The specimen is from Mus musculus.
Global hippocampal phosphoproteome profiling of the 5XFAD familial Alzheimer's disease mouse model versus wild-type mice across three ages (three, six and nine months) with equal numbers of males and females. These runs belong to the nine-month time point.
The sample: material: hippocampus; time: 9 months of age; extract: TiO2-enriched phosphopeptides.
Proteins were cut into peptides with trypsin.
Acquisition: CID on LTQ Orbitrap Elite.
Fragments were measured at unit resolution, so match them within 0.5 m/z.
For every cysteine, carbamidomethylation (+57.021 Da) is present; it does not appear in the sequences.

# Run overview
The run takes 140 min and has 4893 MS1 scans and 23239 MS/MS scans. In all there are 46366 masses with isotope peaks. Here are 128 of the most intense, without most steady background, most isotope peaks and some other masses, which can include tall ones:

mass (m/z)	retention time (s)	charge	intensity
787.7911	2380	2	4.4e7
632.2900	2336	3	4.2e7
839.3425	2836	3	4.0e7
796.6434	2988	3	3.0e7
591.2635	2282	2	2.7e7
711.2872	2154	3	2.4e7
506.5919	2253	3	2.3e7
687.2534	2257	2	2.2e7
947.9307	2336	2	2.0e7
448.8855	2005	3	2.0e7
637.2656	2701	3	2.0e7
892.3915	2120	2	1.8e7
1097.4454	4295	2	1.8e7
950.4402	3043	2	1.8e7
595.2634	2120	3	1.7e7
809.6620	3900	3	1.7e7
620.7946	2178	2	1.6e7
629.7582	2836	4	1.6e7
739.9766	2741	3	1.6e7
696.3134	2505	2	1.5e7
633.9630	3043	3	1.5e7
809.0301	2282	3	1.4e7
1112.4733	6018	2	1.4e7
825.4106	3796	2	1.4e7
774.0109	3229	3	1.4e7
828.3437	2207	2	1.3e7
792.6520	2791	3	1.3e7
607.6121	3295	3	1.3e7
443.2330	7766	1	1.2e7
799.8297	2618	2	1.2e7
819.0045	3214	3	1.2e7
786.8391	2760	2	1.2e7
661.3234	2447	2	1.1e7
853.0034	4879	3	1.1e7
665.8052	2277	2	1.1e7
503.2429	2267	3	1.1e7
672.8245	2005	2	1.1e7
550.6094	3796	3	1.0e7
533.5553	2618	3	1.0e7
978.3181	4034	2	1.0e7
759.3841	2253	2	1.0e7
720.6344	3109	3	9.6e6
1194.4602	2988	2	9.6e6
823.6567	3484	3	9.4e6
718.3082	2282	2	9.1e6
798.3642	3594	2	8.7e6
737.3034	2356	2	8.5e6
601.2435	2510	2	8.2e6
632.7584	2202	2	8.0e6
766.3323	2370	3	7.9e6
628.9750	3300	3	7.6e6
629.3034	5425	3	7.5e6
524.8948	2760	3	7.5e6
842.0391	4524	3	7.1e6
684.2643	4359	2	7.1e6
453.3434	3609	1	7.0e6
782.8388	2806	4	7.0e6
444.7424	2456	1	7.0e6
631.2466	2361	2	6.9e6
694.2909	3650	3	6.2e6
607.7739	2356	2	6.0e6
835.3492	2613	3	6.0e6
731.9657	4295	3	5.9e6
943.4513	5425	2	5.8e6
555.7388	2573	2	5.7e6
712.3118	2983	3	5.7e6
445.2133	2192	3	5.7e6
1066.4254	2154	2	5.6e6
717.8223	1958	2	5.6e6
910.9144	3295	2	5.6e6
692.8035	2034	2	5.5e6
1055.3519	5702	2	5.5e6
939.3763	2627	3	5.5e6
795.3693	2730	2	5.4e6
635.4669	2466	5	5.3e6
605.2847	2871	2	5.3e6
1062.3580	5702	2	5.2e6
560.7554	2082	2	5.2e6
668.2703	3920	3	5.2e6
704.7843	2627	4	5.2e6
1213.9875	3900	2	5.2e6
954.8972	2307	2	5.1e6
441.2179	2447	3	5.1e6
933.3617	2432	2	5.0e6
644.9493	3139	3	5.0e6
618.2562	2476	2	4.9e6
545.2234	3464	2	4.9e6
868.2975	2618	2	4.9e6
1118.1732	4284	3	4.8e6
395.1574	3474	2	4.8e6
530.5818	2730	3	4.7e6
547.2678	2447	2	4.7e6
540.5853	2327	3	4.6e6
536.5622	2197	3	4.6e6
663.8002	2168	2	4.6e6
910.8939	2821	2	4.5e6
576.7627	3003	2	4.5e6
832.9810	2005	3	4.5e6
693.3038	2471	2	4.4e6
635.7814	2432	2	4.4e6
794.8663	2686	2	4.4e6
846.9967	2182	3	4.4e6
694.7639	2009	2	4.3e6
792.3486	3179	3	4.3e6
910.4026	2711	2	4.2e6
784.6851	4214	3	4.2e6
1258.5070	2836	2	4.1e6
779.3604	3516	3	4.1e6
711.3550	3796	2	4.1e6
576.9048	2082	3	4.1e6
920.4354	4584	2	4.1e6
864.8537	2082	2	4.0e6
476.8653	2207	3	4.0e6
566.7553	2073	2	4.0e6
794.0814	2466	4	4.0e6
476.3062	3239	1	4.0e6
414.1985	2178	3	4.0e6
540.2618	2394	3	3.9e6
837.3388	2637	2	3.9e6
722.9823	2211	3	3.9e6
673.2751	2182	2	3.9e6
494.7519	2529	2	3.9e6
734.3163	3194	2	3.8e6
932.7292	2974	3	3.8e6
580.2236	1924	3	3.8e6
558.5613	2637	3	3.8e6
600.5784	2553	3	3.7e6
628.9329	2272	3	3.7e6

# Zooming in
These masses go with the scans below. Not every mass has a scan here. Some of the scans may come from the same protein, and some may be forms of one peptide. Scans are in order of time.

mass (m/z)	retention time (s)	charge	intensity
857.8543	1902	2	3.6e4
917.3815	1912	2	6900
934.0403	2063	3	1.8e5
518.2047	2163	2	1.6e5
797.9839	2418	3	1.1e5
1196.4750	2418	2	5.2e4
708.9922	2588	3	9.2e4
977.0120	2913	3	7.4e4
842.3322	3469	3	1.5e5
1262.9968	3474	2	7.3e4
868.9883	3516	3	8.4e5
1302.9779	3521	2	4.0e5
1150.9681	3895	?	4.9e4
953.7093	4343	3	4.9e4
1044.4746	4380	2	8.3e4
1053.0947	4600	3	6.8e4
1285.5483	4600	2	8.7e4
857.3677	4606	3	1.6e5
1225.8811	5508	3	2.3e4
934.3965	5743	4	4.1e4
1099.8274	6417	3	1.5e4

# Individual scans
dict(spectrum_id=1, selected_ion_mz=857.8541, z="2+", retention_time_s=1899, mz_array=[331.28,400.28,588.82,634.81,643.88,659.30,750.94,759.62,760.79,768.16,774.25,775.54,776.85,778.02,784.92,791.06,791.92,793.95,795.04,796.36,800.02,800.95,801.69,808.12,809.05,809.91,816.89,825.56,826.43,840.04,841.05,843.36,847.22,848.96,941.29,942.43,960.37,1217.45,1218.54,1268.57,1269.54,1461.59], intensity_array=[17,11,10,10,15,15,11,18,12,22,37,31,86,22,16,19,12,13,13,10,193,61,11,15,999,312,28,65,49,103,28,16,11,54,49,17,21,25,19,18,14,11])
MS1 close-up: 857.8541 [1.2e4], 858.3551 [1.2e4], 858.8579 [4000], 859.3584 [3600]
Candidate: no confident match

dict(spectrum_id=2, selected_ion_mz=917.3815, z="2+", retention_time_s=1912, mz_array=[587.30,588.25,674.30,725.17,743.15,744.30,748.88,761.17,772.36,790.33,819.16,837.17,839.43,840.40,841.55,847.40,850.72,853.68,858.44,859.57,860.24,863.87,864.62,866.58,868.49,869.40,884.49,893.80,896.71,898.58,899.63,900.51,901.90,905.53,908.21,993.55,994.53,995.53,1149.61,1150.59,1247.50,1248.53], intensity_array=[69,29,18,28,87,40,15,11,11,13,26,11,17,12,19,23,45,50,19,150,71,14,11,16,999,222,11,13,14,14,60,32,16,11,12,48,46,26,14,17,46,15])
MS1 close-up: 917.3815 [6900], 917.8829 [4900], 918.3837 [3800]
Candidate: GREEDSS(ph)PGPQSQSHR
Reliability: 0.85
Runners-up: none close
Annotated peaks: {"868.49": "precursor-98^2", "587.30": "b5", "993.55": "y9", "1247.50": "y11", "588.25": "b5 M+1", "1248.53": "y11 M+1", "1149.61": "y11-98", "840.40": "b8-98"}

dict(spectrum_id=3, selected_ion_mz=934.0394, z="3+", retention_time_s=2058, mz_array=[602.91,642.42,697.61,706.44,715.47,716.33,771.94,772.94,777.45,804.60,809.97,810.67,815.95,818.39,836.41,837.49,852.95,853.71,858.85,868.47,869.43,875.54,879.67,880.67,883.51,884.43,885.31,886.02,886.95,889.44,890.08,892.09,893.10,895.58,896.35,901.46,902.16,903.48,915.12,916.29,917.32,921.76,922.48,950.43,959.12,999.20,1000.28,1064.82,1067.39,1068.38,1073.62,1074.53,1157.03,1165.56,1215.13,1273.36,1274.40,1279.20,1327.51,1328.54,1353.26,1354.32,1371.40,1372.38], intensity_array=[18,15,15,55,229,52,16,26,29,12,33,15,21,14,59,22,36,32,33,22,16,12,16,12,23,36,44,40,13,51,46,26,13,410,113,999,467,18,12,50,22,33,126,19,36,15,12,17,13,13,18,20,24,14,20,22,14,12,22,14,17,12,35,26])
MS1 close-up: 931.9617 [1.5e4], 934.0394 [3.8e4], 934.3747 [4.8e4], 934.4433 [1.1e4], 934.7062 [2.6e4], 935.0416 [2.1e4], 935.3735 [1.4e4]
Candidate: GSLDS(ph)DNDDEKDPQHSSNATHHADK
Reliability: 0.65
Runners-up: GS(ph)LDSDNDDEKDPQHSSNATHHADK 0.30
Same sequence; the site is what is uncertain.
Annotated peaks for the leading candidate: {"715.47": "y13^2", "884.43": "b8", "959.12": "y17^2", "1371.40": "b12", "772.94": "y14^2", "1372.38": "b12 M+1", "1327.51": "b24^2", "1273.36": "b12-98", "1274.40": "b12-98 M+1"}

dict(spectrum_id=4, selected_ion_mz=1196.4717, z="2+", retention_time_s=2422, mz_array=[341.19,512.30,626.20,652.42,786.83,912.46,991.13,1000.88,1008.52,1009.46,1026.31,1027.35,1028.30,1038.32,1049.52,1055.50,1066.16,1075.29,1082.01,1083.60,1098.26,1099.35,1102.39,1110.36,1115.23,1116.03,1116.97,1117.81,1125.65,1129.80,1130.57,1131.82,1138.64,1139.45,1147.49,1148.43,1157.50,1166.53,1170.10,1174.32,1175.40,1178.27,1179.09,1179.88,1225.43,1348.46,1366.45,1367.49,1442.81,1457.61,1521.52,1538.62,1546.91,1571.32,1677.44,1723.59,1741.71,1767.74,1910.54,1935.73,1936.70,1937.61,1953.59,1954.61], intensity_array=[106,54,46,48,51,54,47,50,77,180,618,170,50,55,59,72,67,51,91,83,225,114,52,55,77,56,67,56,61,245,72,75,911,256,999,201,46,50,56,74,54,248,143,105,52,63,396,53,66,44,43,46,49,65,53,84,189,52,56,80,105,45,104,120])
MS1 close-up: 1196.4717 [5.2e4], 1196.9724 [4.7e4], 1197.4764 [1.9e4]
Candidate: TGSEHNGPMDGQSGSETS(ph)PDPPK
Reliability: 0.85
Runners-up: TGSEHNGPMDGQSGSET(ph)SPDPPK 0.05
Same sequence; the site is what is uncertain.
Annotated peaks for the leading candidate: {"1147.49": "precursor-98^2", "1026.31": "b10", "1366.45": "y13", "1741.71": "b18-98", "1009.46": "b10-17 or y19^2", "1027.35": "b10 M+1", "1954.61": "b20-98 M+1", "341.19": "y3", "1936.70": "b19", "1953.59": "b20-98", "1083.60": "y11-98 or b11", "1008.52": "b10-18", "1055.50": "a11", "1348.46": "y13-18", "512.30": "b5", "1367.49": "y13 M+1", "626.20": "b6", "1937.61": "b19 M+1"}

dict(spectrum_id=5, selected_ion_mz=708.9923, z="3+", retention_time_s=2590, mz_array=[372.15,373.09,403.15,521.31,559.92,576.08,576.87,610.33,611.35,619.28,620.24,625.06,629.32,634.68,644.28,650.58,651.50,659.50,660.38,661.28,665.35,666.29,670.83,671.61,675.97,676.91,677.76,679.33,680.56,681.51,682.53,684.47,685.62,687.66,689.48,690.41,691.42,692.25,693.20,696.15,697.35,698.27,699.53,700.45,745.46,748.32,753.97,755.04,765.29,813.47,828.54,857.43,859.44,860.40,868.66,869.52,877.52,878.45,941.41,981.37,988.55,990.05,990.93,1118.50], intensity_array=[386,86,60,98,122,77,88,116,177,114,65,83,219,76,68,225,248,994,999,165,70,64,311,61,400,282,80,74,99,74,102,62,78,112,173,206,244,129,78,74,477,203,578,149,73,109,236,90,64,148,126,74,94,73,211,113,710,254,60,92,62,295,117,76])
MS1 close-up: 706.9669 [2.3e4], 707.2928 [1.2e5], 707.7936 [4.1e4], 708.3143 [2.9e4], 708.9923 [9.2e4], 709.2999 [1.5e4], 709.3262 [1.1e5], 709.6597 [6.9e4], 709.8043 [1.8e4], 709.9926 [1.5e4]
Candidate: KS(ph)PLIESTANM(ox)ENNQPQK
Reliability: 0.90
Runners-up: none close
Annotated peaks: {"877.52": "b15^2", "699.53": "b12^2", "675.97": "precursor-98^3", "372.15": "y3", "990.05": "b17^2 or y17-18^2", "753.97": "y13^2", "650.58": "b12-98^2 or b6-98", "690.41": "b12-18^2", "689.48": "y12^2", "813.47": "b14^2", "828.54": "b15-98^2", "559.92": "y9^2", "619.28": "b5", "748.32": "b6", "521.31": "b5-98", "373.09": "y3 M+1", "1118.50": "y9", "857.43": "y7", "941.41": "b17-98^2"}

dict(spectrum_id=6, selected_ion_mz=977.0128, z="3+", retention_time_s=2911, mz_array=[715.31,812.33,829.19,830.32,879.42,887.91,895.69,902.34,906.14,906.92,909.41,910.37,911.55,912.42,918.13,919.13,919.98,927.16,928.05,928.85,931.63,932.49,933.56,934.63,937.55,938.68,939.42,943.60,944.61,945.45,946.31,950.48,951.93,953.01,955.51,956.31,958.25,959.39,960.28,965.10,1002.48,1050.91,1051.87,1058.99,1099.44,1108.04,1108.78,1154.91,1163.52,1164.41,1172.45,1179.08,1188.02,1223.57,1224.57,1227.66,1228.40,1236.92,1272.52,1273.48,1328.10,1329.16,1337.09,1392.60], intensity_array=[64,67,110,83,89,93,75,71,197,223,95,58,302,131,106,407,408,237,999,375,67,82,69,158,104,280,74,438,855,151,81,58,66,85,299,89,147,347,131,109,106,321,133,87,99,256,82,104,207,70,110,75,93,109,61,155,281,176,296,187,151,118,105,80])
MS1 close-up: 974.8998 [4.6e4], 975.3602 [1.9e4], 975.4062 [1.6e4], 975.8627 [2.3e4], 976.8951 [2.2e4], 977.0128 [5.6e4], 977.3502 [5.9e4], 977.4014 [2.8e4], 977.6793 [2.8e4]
Candidate: GAQEAEENPDADREFDDES(ph)S(ph)EDGEK
Reliability: 0.99
Runners-up: none close
Annotated peaks: {"944.61": "precursor-98^3", "1050.91": "y17^2", "1272.52": "y21^2", "1108.04": "y18^2", "1236.92": "y20^2", "958.25": "y24^3", "829.19": "b8", "1172.45": "y19^2 or y10-98", "1223.57": "y21-98^2", "1002.48": "y16^2", "1337.09": "y22^2", "909.41": "y14^2 or b9-17", "887.91": "b16^2", "1058.99": "y18-98^2", "895.69": "y15-98^2", "812.33": "b8-17", "715.31": "b7"}

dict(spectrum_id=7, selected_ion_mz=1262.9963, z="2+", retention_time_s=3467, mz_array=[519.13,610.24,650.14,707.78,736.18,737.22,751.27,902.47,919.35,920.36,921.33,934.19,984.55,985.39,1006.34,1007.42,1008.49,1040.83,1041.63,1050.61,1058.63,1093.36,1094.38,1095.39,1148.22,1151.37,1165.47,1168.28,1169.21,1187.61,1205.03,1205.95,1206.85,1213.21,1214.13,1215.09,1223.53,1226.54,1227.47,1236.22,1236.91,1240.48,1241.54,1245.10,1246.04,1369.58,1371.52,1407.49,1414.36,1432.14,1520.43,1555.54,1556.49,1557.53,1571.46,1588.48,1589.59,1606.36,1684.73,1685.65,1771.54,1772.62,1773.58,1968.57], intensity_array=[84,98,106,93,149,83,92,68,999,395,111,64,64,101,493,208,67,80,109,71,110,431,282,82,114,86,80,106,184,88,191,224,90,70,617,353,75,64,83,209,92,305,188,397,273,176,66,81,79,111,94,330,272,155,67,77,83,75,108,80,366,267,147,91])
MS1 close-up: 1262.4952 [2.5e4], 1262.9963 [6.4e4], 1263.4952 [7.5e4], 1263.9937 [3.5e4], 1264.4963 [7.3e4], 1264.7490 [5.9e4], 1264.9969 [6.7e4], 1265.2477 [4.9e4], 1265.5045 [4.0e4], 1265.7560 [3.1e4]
Candidate: ETCS(ph)PVSEGEEFSSPATNTCGAK
Reliability: 0.90
Runners-up: ET(ph)CSPVSEGEEFSSPATNTCGAK 0.10
Same sequence; the site is what is uncertain.
Annotated peaks for the leading candidate: {"919.35": "y9", "1214.13": "precursor-98^2", "1006.34": "y10", "1093.36": "y11", "920.36": "y9 M+1", "1771.54": "y17", "1555.54": "y15", "1240.48": "y12", "1094.38": "y11 M+1", "1556.49": "y15 M+1", "1772.62": "y17 M+1", "1007.42": "y10 M+1", "1241.54": "y12 M+1", "1369.58": "y13", "736.18": "b6-18", "1684.73": "y16", "650.14": "y6", "751.27": "y7", "519.13": "y5-17", "737.22": "b6-18 M+1", "1589.59": "b14-18 M+1", "1685.65": "y16 M+1", "1414.36": "b12-18", "1588.48": "b14-18", "1606.36": "b14", "1223.53": "y12-17", "984.55": "y19^2"}

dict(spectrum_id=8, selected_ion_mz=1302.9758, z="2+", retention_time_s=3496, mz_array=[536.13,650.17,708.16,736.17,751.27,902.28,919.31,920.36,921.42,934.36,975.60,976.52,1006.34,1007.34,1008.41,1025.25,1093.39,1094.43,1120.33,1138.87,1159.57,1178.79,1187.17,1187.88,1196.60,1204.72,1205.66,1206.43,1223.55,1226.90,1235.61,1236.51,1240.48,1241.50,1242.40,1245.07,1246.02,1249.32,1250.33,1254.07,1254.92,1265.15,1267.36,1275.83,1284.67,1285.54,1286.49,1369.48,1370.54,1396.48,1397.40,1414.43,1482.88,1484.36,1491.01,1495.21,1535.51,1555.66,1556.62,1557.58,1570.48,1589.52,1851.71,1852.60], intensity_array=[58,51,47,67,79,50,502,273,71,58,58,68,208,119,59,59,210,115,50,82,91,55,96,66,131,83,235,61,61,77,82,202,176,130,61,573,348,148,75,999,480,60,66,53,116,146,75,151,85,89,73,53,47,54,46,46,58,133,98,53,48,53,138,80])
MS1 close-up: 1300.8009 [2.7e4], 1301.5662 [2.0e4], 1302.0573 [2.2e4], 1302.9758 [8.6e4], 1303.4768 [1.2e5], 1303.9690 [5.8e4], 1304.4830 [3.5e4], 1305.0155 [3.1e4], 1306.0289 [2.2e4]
Against scan 7, this peptide measures about 79.96 Da heavier. The peaks in common include that scan's y6, y7, y9, y10, y11, y12, y13 and y15. Shifted by that mass: that scan's y17 to 1851.71.
Candidate: ETCS(ph)PVS(ph)EGEEFSSPATNTCGAK
Reliability: 0.90
Runners-up: none close
Annotated peaks: {"1254.07": "precursor-98^2", "919.31": "y9", "920.36": "y9 M+1", "1093.39": "y11", "1006.34": "y10", "1240.48": "y12", "1369.48": "y13", "1851.71": "y17", "1555.66": "y15", "1241.50": "y12 M+1", "1007.34": "y10 M+1", "1094.43": "y11 M+1", "1556.62": "y15 M+1", "1370.54": "y13 M+1", "1138.87": "y21-98^2", "1852.60": "y17 M+1", "751.27": "y7", "736.17": "b6-18", "1267.36": "b11-98", "1187.88": "y21^2", "1223.55": "y12-17", "536.13": "y5", "1484.36": "a12", "1414.43": "b12-98", "650.17": "y6", "902.28": "y9-17"}

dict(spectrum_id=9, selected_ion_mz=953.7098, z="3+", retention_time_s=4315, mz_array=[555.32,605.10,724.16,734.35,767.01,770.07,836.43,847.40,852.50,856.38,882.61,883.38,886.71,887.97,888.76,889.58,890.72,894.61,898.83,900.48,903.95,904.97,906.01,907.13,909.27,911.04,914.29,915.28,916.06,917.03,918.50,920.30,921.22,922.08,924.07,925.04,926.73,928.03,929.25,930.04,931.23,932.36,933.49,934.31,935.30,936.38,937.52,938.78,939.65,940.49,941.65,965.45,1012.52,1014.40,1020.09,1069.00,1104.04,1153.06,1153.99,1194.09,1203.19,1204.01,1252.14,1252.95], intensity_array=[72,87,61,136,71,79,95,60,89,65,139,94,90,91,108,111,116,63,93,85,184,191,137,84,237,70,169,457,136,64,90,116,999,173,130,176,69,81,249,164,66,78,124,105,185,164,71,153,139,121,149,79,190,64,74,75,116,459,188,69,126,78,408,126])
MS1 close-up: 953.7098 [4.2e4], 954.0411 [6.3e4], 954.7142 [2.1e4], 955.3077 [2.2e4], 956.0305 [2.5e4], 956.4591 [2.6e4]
Candidate: ENIPTPALES(ph)TES(ph)S(ph)NTTIEDEDVK
Reliability: 0.15
Runners-up: ENIPTPALES(ph)TES(ph)SNTT(ph)IEDEDVK 0.05; ENIPTPALES(ph)T(ph)ESS(ph)NTTIEDEDVK 0.05; ENIPTPALES(ph)TES(ph)SNT(ph)TIEDEDVK 0.05
Same sequence; the site is what is uncertain.
Annotated peaks for the leading candidate: {"921.22": "precursor-98^3", "1153.06": "y19^2", "1252.14": "y21^2", "1012.52": "y16^2", "734.35": "y6", "1203.19": "y21-98^2 or y20^2", "836.43": "b8", "898.83": "y15-98^2", "605.10": "y5", "965.45": "b9", "1069.00": "y17^2", "1020.09": "y17-98^2", "555.32": "b5", "1014.40": "b18-98^2", "847.40": "y7"}

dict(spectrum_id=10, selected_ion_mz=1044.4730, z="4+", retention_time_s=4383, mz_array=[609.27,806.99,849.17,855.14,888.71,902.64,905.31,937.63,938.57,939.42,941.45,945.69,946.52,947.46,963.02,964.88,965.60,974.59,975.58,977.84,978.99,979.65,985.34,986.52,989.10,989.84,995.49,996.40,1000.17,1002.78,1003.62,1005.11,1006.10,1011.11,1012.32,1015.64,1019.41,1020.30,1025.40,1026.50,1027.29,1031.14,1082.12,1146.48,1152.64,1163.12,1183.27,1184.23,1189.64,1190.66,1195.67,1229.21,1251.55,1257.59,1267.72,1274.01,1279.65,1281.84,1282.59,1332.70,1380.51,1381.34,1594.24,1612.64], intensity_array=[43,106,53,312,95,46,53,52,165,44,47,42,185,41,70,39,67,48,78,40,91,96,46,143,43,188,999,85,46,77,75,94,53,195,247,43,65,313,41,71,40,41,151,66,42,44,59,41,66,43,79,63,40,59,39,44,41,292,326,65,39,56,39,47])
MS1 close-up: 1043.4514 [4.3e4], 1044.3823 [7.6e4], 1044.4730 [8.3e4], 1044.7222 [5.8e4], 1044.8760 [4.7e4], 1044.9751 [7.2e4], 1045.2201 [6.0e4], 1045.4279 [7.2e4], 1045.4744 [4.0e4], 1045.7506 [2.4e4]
Candidate: IELPNSTS(ph)TEVEMTPSSEASEPVQN(deam)GNLSHNIEAADAPK
Reliability: 0.55
Runners-up: IELPNSTS(ph)TEVEMTPSSEASEPVQNGN(deam)LSHNIEAADAPK 0.10; IELPNSTS(ph)TEVEMTPSSEASEPVQNGNLSHN(deam)IEAADAPK 0.05
Annotated peaks for the leading candidate: {"995.49": "a9", "1282.59": "y25^2 or b12-98", "1020.30": "precursor-98^4", "855.14": "y25^3", "938.57": "y18^2", "1082.12": "y21^2", "888.71": "y26^3", "1146.48": "y22^2", "1332.70": "y26^2", "1612.64": "b14", "1251.55": "b11", "1380.51": "b12"}

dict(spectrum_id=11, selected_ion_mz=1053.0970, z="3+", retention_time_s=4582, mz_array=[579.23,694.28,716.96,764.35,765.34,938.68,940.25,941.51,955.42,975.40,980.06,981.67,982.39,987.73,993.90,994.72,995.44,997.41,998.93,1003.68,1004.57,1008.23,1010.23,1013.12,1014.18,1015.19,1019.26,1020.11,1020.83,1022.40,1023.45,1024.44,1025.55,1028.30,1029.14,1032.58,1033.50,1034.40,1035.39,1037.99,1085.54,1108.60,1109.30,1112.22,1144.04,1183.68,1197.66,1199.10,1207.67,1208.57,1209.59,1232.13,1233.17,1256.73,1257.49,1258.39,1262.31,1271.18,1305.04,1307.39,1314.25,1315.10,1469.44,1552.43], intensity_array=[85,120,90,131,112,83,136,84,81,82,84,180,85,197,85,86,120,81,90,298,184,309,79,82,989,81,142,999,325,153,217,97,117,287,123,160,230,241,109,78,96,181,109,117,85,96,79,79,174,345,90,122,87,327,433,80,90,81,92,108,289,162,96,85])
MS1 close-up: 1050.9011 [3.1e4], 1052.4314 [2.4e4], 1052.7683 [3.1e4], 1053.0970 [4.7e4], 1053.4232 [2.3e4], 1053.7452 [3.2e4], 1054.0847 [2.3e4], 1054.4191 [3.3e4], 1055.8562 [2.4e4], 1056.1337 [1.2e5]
Candidate: ESLAQGPDAATADELS(ph)SLGS(ph)DSEANGFAER picked at isotope +2
Reliability: 0.20
Runners-up: ESLAQGPDAATADELS(ph)SLGSDS(ph)EANGFAER picked at isotope +2 0.20; ESLAQGPDAATADELSS(ph)LGS(ph)DSEANGFAER picked at isotope +2 0.20; ESLAQGPDAATADELSS(ph)LGSDS(ph)EANGFAER picked at isotope +2 0.15
Same sequence; the site is what is uncertain.
Annotated peaks for the leading candidate: {"1020.11": "precursor-98^3", "1314.25": "y25^2", "1023.45": "b11-18", "1108.60": "y20^2", "940.25": "b10", "764.35": "y7", "1232.13": "b24^2", "1024.44": "b11-18 M+1", "716.96": "y13^2", "1262.31": "y11", "1144.04": "y21^2", "579.23": "y5"}

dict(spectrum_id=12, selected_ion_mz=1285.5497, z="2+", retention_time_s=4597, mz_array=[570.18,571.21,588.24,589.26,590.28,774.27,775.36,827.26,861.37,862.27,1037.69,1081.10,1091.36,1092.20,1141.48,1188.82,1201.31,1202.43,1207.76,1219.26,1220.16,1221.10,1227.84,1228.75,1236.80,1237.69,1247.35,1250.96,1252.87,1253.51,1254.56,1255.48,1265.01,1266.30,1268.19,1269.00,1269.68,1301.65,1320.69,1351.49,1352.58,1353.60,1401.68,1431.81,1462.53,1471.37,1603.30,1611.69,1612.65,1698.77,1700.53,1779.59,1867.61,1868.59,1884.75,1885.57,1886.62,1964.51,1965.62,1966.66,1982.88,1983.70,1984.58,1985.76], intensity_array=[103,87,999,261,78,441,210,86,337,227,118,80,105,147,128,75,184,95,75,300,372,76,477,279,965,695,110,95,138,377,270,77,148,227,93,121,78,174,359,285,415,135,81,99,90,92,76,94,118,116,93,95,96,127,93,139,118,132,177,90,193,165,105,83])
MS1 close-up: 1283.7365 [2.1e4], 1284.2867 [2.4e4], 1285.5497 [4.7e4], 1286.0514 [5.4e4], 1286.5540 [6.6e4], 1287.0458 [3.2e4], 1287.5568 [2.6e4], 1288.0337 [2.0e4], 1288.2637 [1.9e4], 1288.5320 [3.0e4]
Candidate: ATETAEEEDDQPLS(ph)LSWPTNTR
Reliability: 0.55
Runners-up: ATETAEEEDDQPLSLS(ph)WPTNTR 0.30
Same sequence; the site is what is uncertain.
Annotated peaks for the leading candidate: {"588.24": "y5", "1236.80": "precursor-98^2", "774.27": "y6", "1253.51": "y11-98", "861.37": "y7 or b8", "1219.26": "b11", "1351.49": "y11", "589.26": "y5 M+1", "775.36": "y6 M+1", "1982.88": "b17", "1201.31": "b11-18 or y21-98^2", "1965.62": "b17-17", "1983.70": "b17 M+1", "1141.48": "y9", "1698.77": "b16-98", "1091.36": "b10", "570.18": "y5-18", "1779.59": "b16-17", "1611.69": "b15-98 or y14-98", "1884.75": "b17-98", "1966.66": "b17-17 M+1", "1462.53": "y12-17"}

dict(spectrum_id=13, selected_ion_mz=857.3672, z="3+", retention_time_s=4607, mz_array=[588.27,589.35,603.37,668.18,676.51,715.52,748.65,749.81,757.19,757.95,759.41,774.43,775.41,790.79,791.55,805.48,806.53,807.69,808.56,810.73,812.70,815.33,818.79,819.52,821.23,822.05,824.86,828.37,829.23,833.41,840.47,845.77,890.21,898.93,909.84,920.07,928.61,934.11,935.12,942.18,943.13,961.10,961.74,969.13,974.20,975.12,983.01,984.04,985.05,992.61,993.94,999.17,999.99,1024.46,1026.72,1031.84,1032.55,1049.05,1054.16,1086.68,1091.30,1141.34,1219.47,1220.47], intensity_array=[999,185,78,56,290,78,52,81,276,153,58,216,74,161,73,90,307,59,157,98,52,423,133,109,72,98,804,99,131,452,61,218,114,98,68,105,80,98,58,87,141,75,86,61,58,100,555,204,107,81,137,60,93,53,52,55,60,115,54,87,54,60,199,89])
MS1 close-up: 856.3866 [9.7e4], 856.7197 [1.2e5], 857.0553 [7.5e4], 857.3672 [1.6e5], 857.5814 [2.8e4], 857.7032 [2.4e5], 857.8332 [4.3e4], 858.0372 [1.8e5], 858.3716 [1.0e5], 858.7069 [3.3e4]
Candidate: ATETAEEEDDQPLS(ph)LSWPTNTR
Reliability: 0.65
Runners-up: ATETAEEEDDQPLSLS(ph)WPTNTR 0.30
Same sequence; the site is what is uncertain.
Annotated peaks for the leading candidate: {"588.27": "y5", "824.86": "precursor-98^3", "983.01": "b17-18^2", "833.41": "a8", "806.53": "b15-98^2 or y14-98^2", "676.51": "y11^2", "774.43": "y6", "1219.47": "b11", "589.35": "y5 M+1", "943.13": "b17-98^2", "1049.05": "y17^2", "920.07": "y15^2", "898.93": "b16^2", "999.99": "y17-98^2", "1220.47": "b11 M+1", "749.81": "b14-98^2", "715.52": "b13^2", "603.37": "b6", "775.41": "y6 M+1"}

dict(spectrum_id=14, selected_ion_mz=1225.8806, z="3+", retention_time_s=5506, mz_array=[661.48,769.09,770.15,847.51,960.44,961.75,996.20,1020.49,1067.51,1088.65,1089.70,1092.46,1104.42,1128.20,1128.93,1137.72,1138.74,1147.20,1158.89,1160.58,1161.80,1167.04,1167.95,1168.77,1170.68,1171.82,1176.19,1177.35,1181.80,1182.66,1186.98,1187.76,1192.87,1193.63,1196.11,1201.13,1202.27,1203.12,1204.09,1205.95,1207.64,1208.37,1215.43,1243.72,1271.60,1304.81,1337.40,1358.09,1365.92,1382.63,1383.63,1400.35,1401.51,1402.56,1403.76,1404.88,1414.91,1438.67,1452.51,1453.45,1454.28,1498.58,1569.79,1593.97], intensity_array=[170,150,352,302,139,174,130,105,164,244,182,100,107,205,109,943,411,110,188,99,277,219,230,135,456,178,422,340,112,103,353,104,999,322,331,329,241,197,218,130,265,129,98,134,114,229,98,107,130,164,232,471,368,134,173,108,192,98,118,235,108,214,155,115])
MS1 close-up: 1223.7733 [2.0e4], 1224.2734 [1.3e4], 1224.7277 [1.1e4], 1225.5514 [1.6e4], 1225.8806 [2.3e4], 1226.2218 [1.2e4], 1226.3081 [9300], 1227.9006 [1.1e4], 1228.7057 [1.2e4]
Candidate: EAHESSEPEAFGEPASEGES(ph)PGPDPLLSVSLGGLSK picked at isotope +2
Reliability: 0.65
Runners-up: EAHESSEPEAFGEPAS(ph)EGESPGPDPLLSVSLGGLSK picked at isotope +2 0.25
Same sequence; the site is what is uncertain.
Annotated peaks for the leading candidate: {"1192.87": "precursor-98^3", "1137.72": "y23^2", "1400.35": "b13", "1170.68": "y12", "1401.51": "b13 M+1", "770.15": "b7", "847.51": "y9", "1088.65": "y23-98^2 or y22^2", "1171.82": "y12 M+1", "661.48": "y7", "1382.63": "y14", "1067.51": "b10", "769.09": "y16^2", "960.44": "y10", "996.20": "b9", "1452.51": "y29^2", "1271.60": "b12", "1020.49": "b20-98^2"}

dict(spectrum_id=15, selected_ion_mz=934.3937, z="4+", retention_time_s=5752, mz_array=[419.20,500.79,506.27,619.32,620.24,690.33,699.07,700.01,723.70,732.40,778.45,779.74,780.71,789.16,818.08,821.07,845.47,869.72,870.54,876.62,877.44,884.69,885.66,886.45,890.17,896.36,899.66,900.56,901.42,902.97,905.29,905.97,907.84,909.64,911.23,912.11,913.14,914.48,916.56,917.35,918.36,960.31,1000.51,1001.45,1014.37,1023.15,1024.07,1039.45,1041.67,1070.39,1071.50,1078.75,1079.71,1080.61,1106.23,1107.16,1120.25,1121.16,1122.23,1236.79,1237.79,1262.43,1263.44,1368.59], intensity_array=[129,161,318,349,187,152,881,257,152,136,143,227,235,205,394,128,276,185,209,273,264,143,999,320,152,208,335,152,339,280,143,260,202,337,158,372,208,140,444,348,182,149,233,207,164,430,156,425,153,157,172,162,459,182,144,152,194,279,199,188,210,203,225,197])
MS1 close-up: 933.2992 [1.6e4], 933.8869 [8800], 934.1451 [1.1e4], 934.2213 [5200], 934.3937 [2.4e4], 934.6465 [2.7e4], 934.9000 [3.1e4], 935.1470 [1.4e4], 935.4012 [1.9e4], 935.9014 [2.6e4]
Candidate: AEEEECENDGVGGSLLCSYGT(ph)PPDSPGNLLSFPR picked at isotope +1
Reliability: 0.40
Runners-up: AEEEECENDGVGGSLLCSYGTPPDS(ph)PGNLLSFPR picked at isotope +1 0.10; AEEEECENDGVGGS(ph)LLCSYGTPPDSPGNLLSFPR picked at isotope +1 0.10; AEEEECEN(deam)DGVGGSLLCSYGT(ph)PPDSPGNLLSFPR 0.10
Annotated peaks for the leading candidate: {"699.07": "y13^2", "1079.71": "y19^2", "916.56": "b17-18^2", "1023.15": "y18^2", "818.08": "y15^2", "619.32": "y5", "909.64": "precursor-98^4", "899.66": "y16^2", "506.27": "y4", "1000.51": "y9", "1262.43": "b11", "1236.79": "y23^2", "620.24": "y5 M+1", "500.79": "y9^2", "1106.23": "b9", "732.40": "y6", "419.20": "y3"}

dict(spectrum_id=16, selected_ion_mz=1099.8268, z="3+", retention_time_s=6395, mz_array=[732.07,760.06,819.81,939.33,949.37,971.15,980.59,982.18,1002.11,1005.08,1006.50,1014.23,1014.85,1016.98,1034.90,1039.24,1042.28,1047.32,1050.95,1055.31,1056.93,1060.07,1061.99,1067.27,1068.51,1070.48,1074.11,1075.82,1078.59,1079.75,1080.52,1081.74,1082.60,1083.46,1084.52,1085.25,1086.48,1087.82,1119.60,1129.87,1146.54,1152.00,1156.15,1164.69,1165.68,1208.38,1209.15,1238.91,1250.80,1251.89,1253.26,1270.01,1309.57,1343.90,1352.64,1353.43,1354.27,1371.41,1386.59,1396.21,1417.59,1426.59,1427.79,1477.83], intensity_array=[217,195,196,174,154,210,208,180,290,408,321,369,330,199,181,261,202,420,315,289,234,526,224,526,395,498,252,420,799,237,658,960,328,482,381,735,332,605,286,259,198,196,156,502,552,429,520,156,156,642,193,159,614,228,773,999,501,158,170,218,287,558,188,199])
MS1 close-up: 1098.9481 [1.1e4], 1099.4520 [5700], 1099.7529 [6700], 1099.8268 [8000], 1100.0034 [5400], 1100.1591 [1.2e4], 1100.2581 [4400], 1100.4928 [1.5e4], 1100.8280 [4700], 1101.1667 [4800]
Candidate: ESETFSDSSPIEIIDEFPTFVSAKDDS(ph)PK
Reliability: 0.70
Runners-up: ESETFSDSSPIEIIDEFPTFVS(ph)AKDDSPK 0.10
Same sequence; the site is what is uncertain.
Annotated peaks for the leading candidate: {"1352.64": "y24^2", "1251.89": "y22^2", "1309.57": "b12 or y23^2", "1426.59": "y25^2", "1067.27": "precursor-98^3", "1164.69": "y20^2", "1208.38": "y21^2", "1056.93": "y28^3", "1386.59": "b25^2", "1371.41": "y12"}

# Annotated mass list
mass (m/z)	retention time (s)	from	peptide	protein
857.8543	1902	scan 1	unknown	-
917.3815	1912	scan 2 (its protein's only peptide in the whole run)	GREEDSS(ph)PGPQSQSHR	Zrsr2-ps1 (rests on one peptide)
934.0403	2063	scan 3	GSLDS(ph)DNDDEKDPQHSSNATHHADK (site uncertain)	Slc4a4
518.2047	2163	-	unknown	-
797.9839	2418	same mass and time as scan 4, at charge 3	TGSEHNGPMDGQSGSETS(ph)PDPPK (site uncertain)	Hspa4l
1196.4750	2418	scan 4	TGSEHNGPMDGQSGSETS(ph)PDPPK (site uncertain)	Hspa4l
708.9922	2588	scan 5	KS(ph)PLIESTANM(ox)ENNQPQK	Ppp1r12a
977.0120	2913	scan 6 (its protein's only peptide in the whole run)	GAQEAEENPDADREFDDES(ph)S(ph)EDGEK	Nsrp1 (rests on one peptide)
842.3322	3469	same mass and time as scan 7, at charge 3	ETCS(ph)PVSEGEEFSSPATNTCGAK (site uncertain)	Slc7a14
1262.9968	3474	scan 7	ETCS(ph)PVSEGEEFSSPATNTCGAK (site uncertain)	Slc7a14
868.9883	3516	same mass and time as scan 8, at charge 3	ETCS(ph)PVS(ph)EGEEFSSPATNTCGAK	Slc7a14
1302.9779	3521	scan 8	ETCS(ph)PVS(ph)EGEEFSSPATNTCGAK	Slc7a14
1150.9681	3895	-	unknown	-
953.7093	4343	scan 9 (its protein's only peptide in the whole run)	ENIPTPALES(ph)TES(ph)S(ph)NTTIEDEDVK (only a guess)	Camk2d, if the peptide is right (rests on one peptide)
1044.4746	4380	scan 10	IELPNSTS(ph)TEVEMTPSSEASEPVQN(deam)GNLSHNIEAADAPK (uncertain)	Slc24a2, if the peptide is right
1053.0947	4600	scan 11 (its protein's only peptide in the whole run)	ESLAQGPDAATADELS(ph)SLGS(ph)DSEANGFAER picked at isotope +2 (only a guess)	Tbc1d10a, if the peptide is right (rests on one peptide)
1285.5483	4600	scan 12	ATETAEEEDDQPLS(ph)LSWPTNTR (site uncertain)	Slc24a2
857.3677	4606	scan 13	ATETAEEEDDQPLS(ph)LSWPTNTR (site uncertain)	Slc24a2
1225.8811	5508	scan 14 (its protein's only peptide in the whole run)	EAHESSEPEAFGEPASEGES(ph)PGPDPLLSVSLGGLSK picked at isotope +2 (site uncertain)	Aatk (rests on one peptide)
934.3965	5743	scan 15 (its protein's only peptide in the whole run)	AEEEECENDGVGGSLLCSYGT(ph)PPDSPGNLLSFPR picked at isotope +1 (only a guess)	Pip4k2b, if the peptide is right (rests on one peptide)
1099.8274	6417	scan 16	ESETFSDSSPIEIIDEFPTFVSAKDDS(ph)PK (uncertain)	Rtn4, if the peptide is right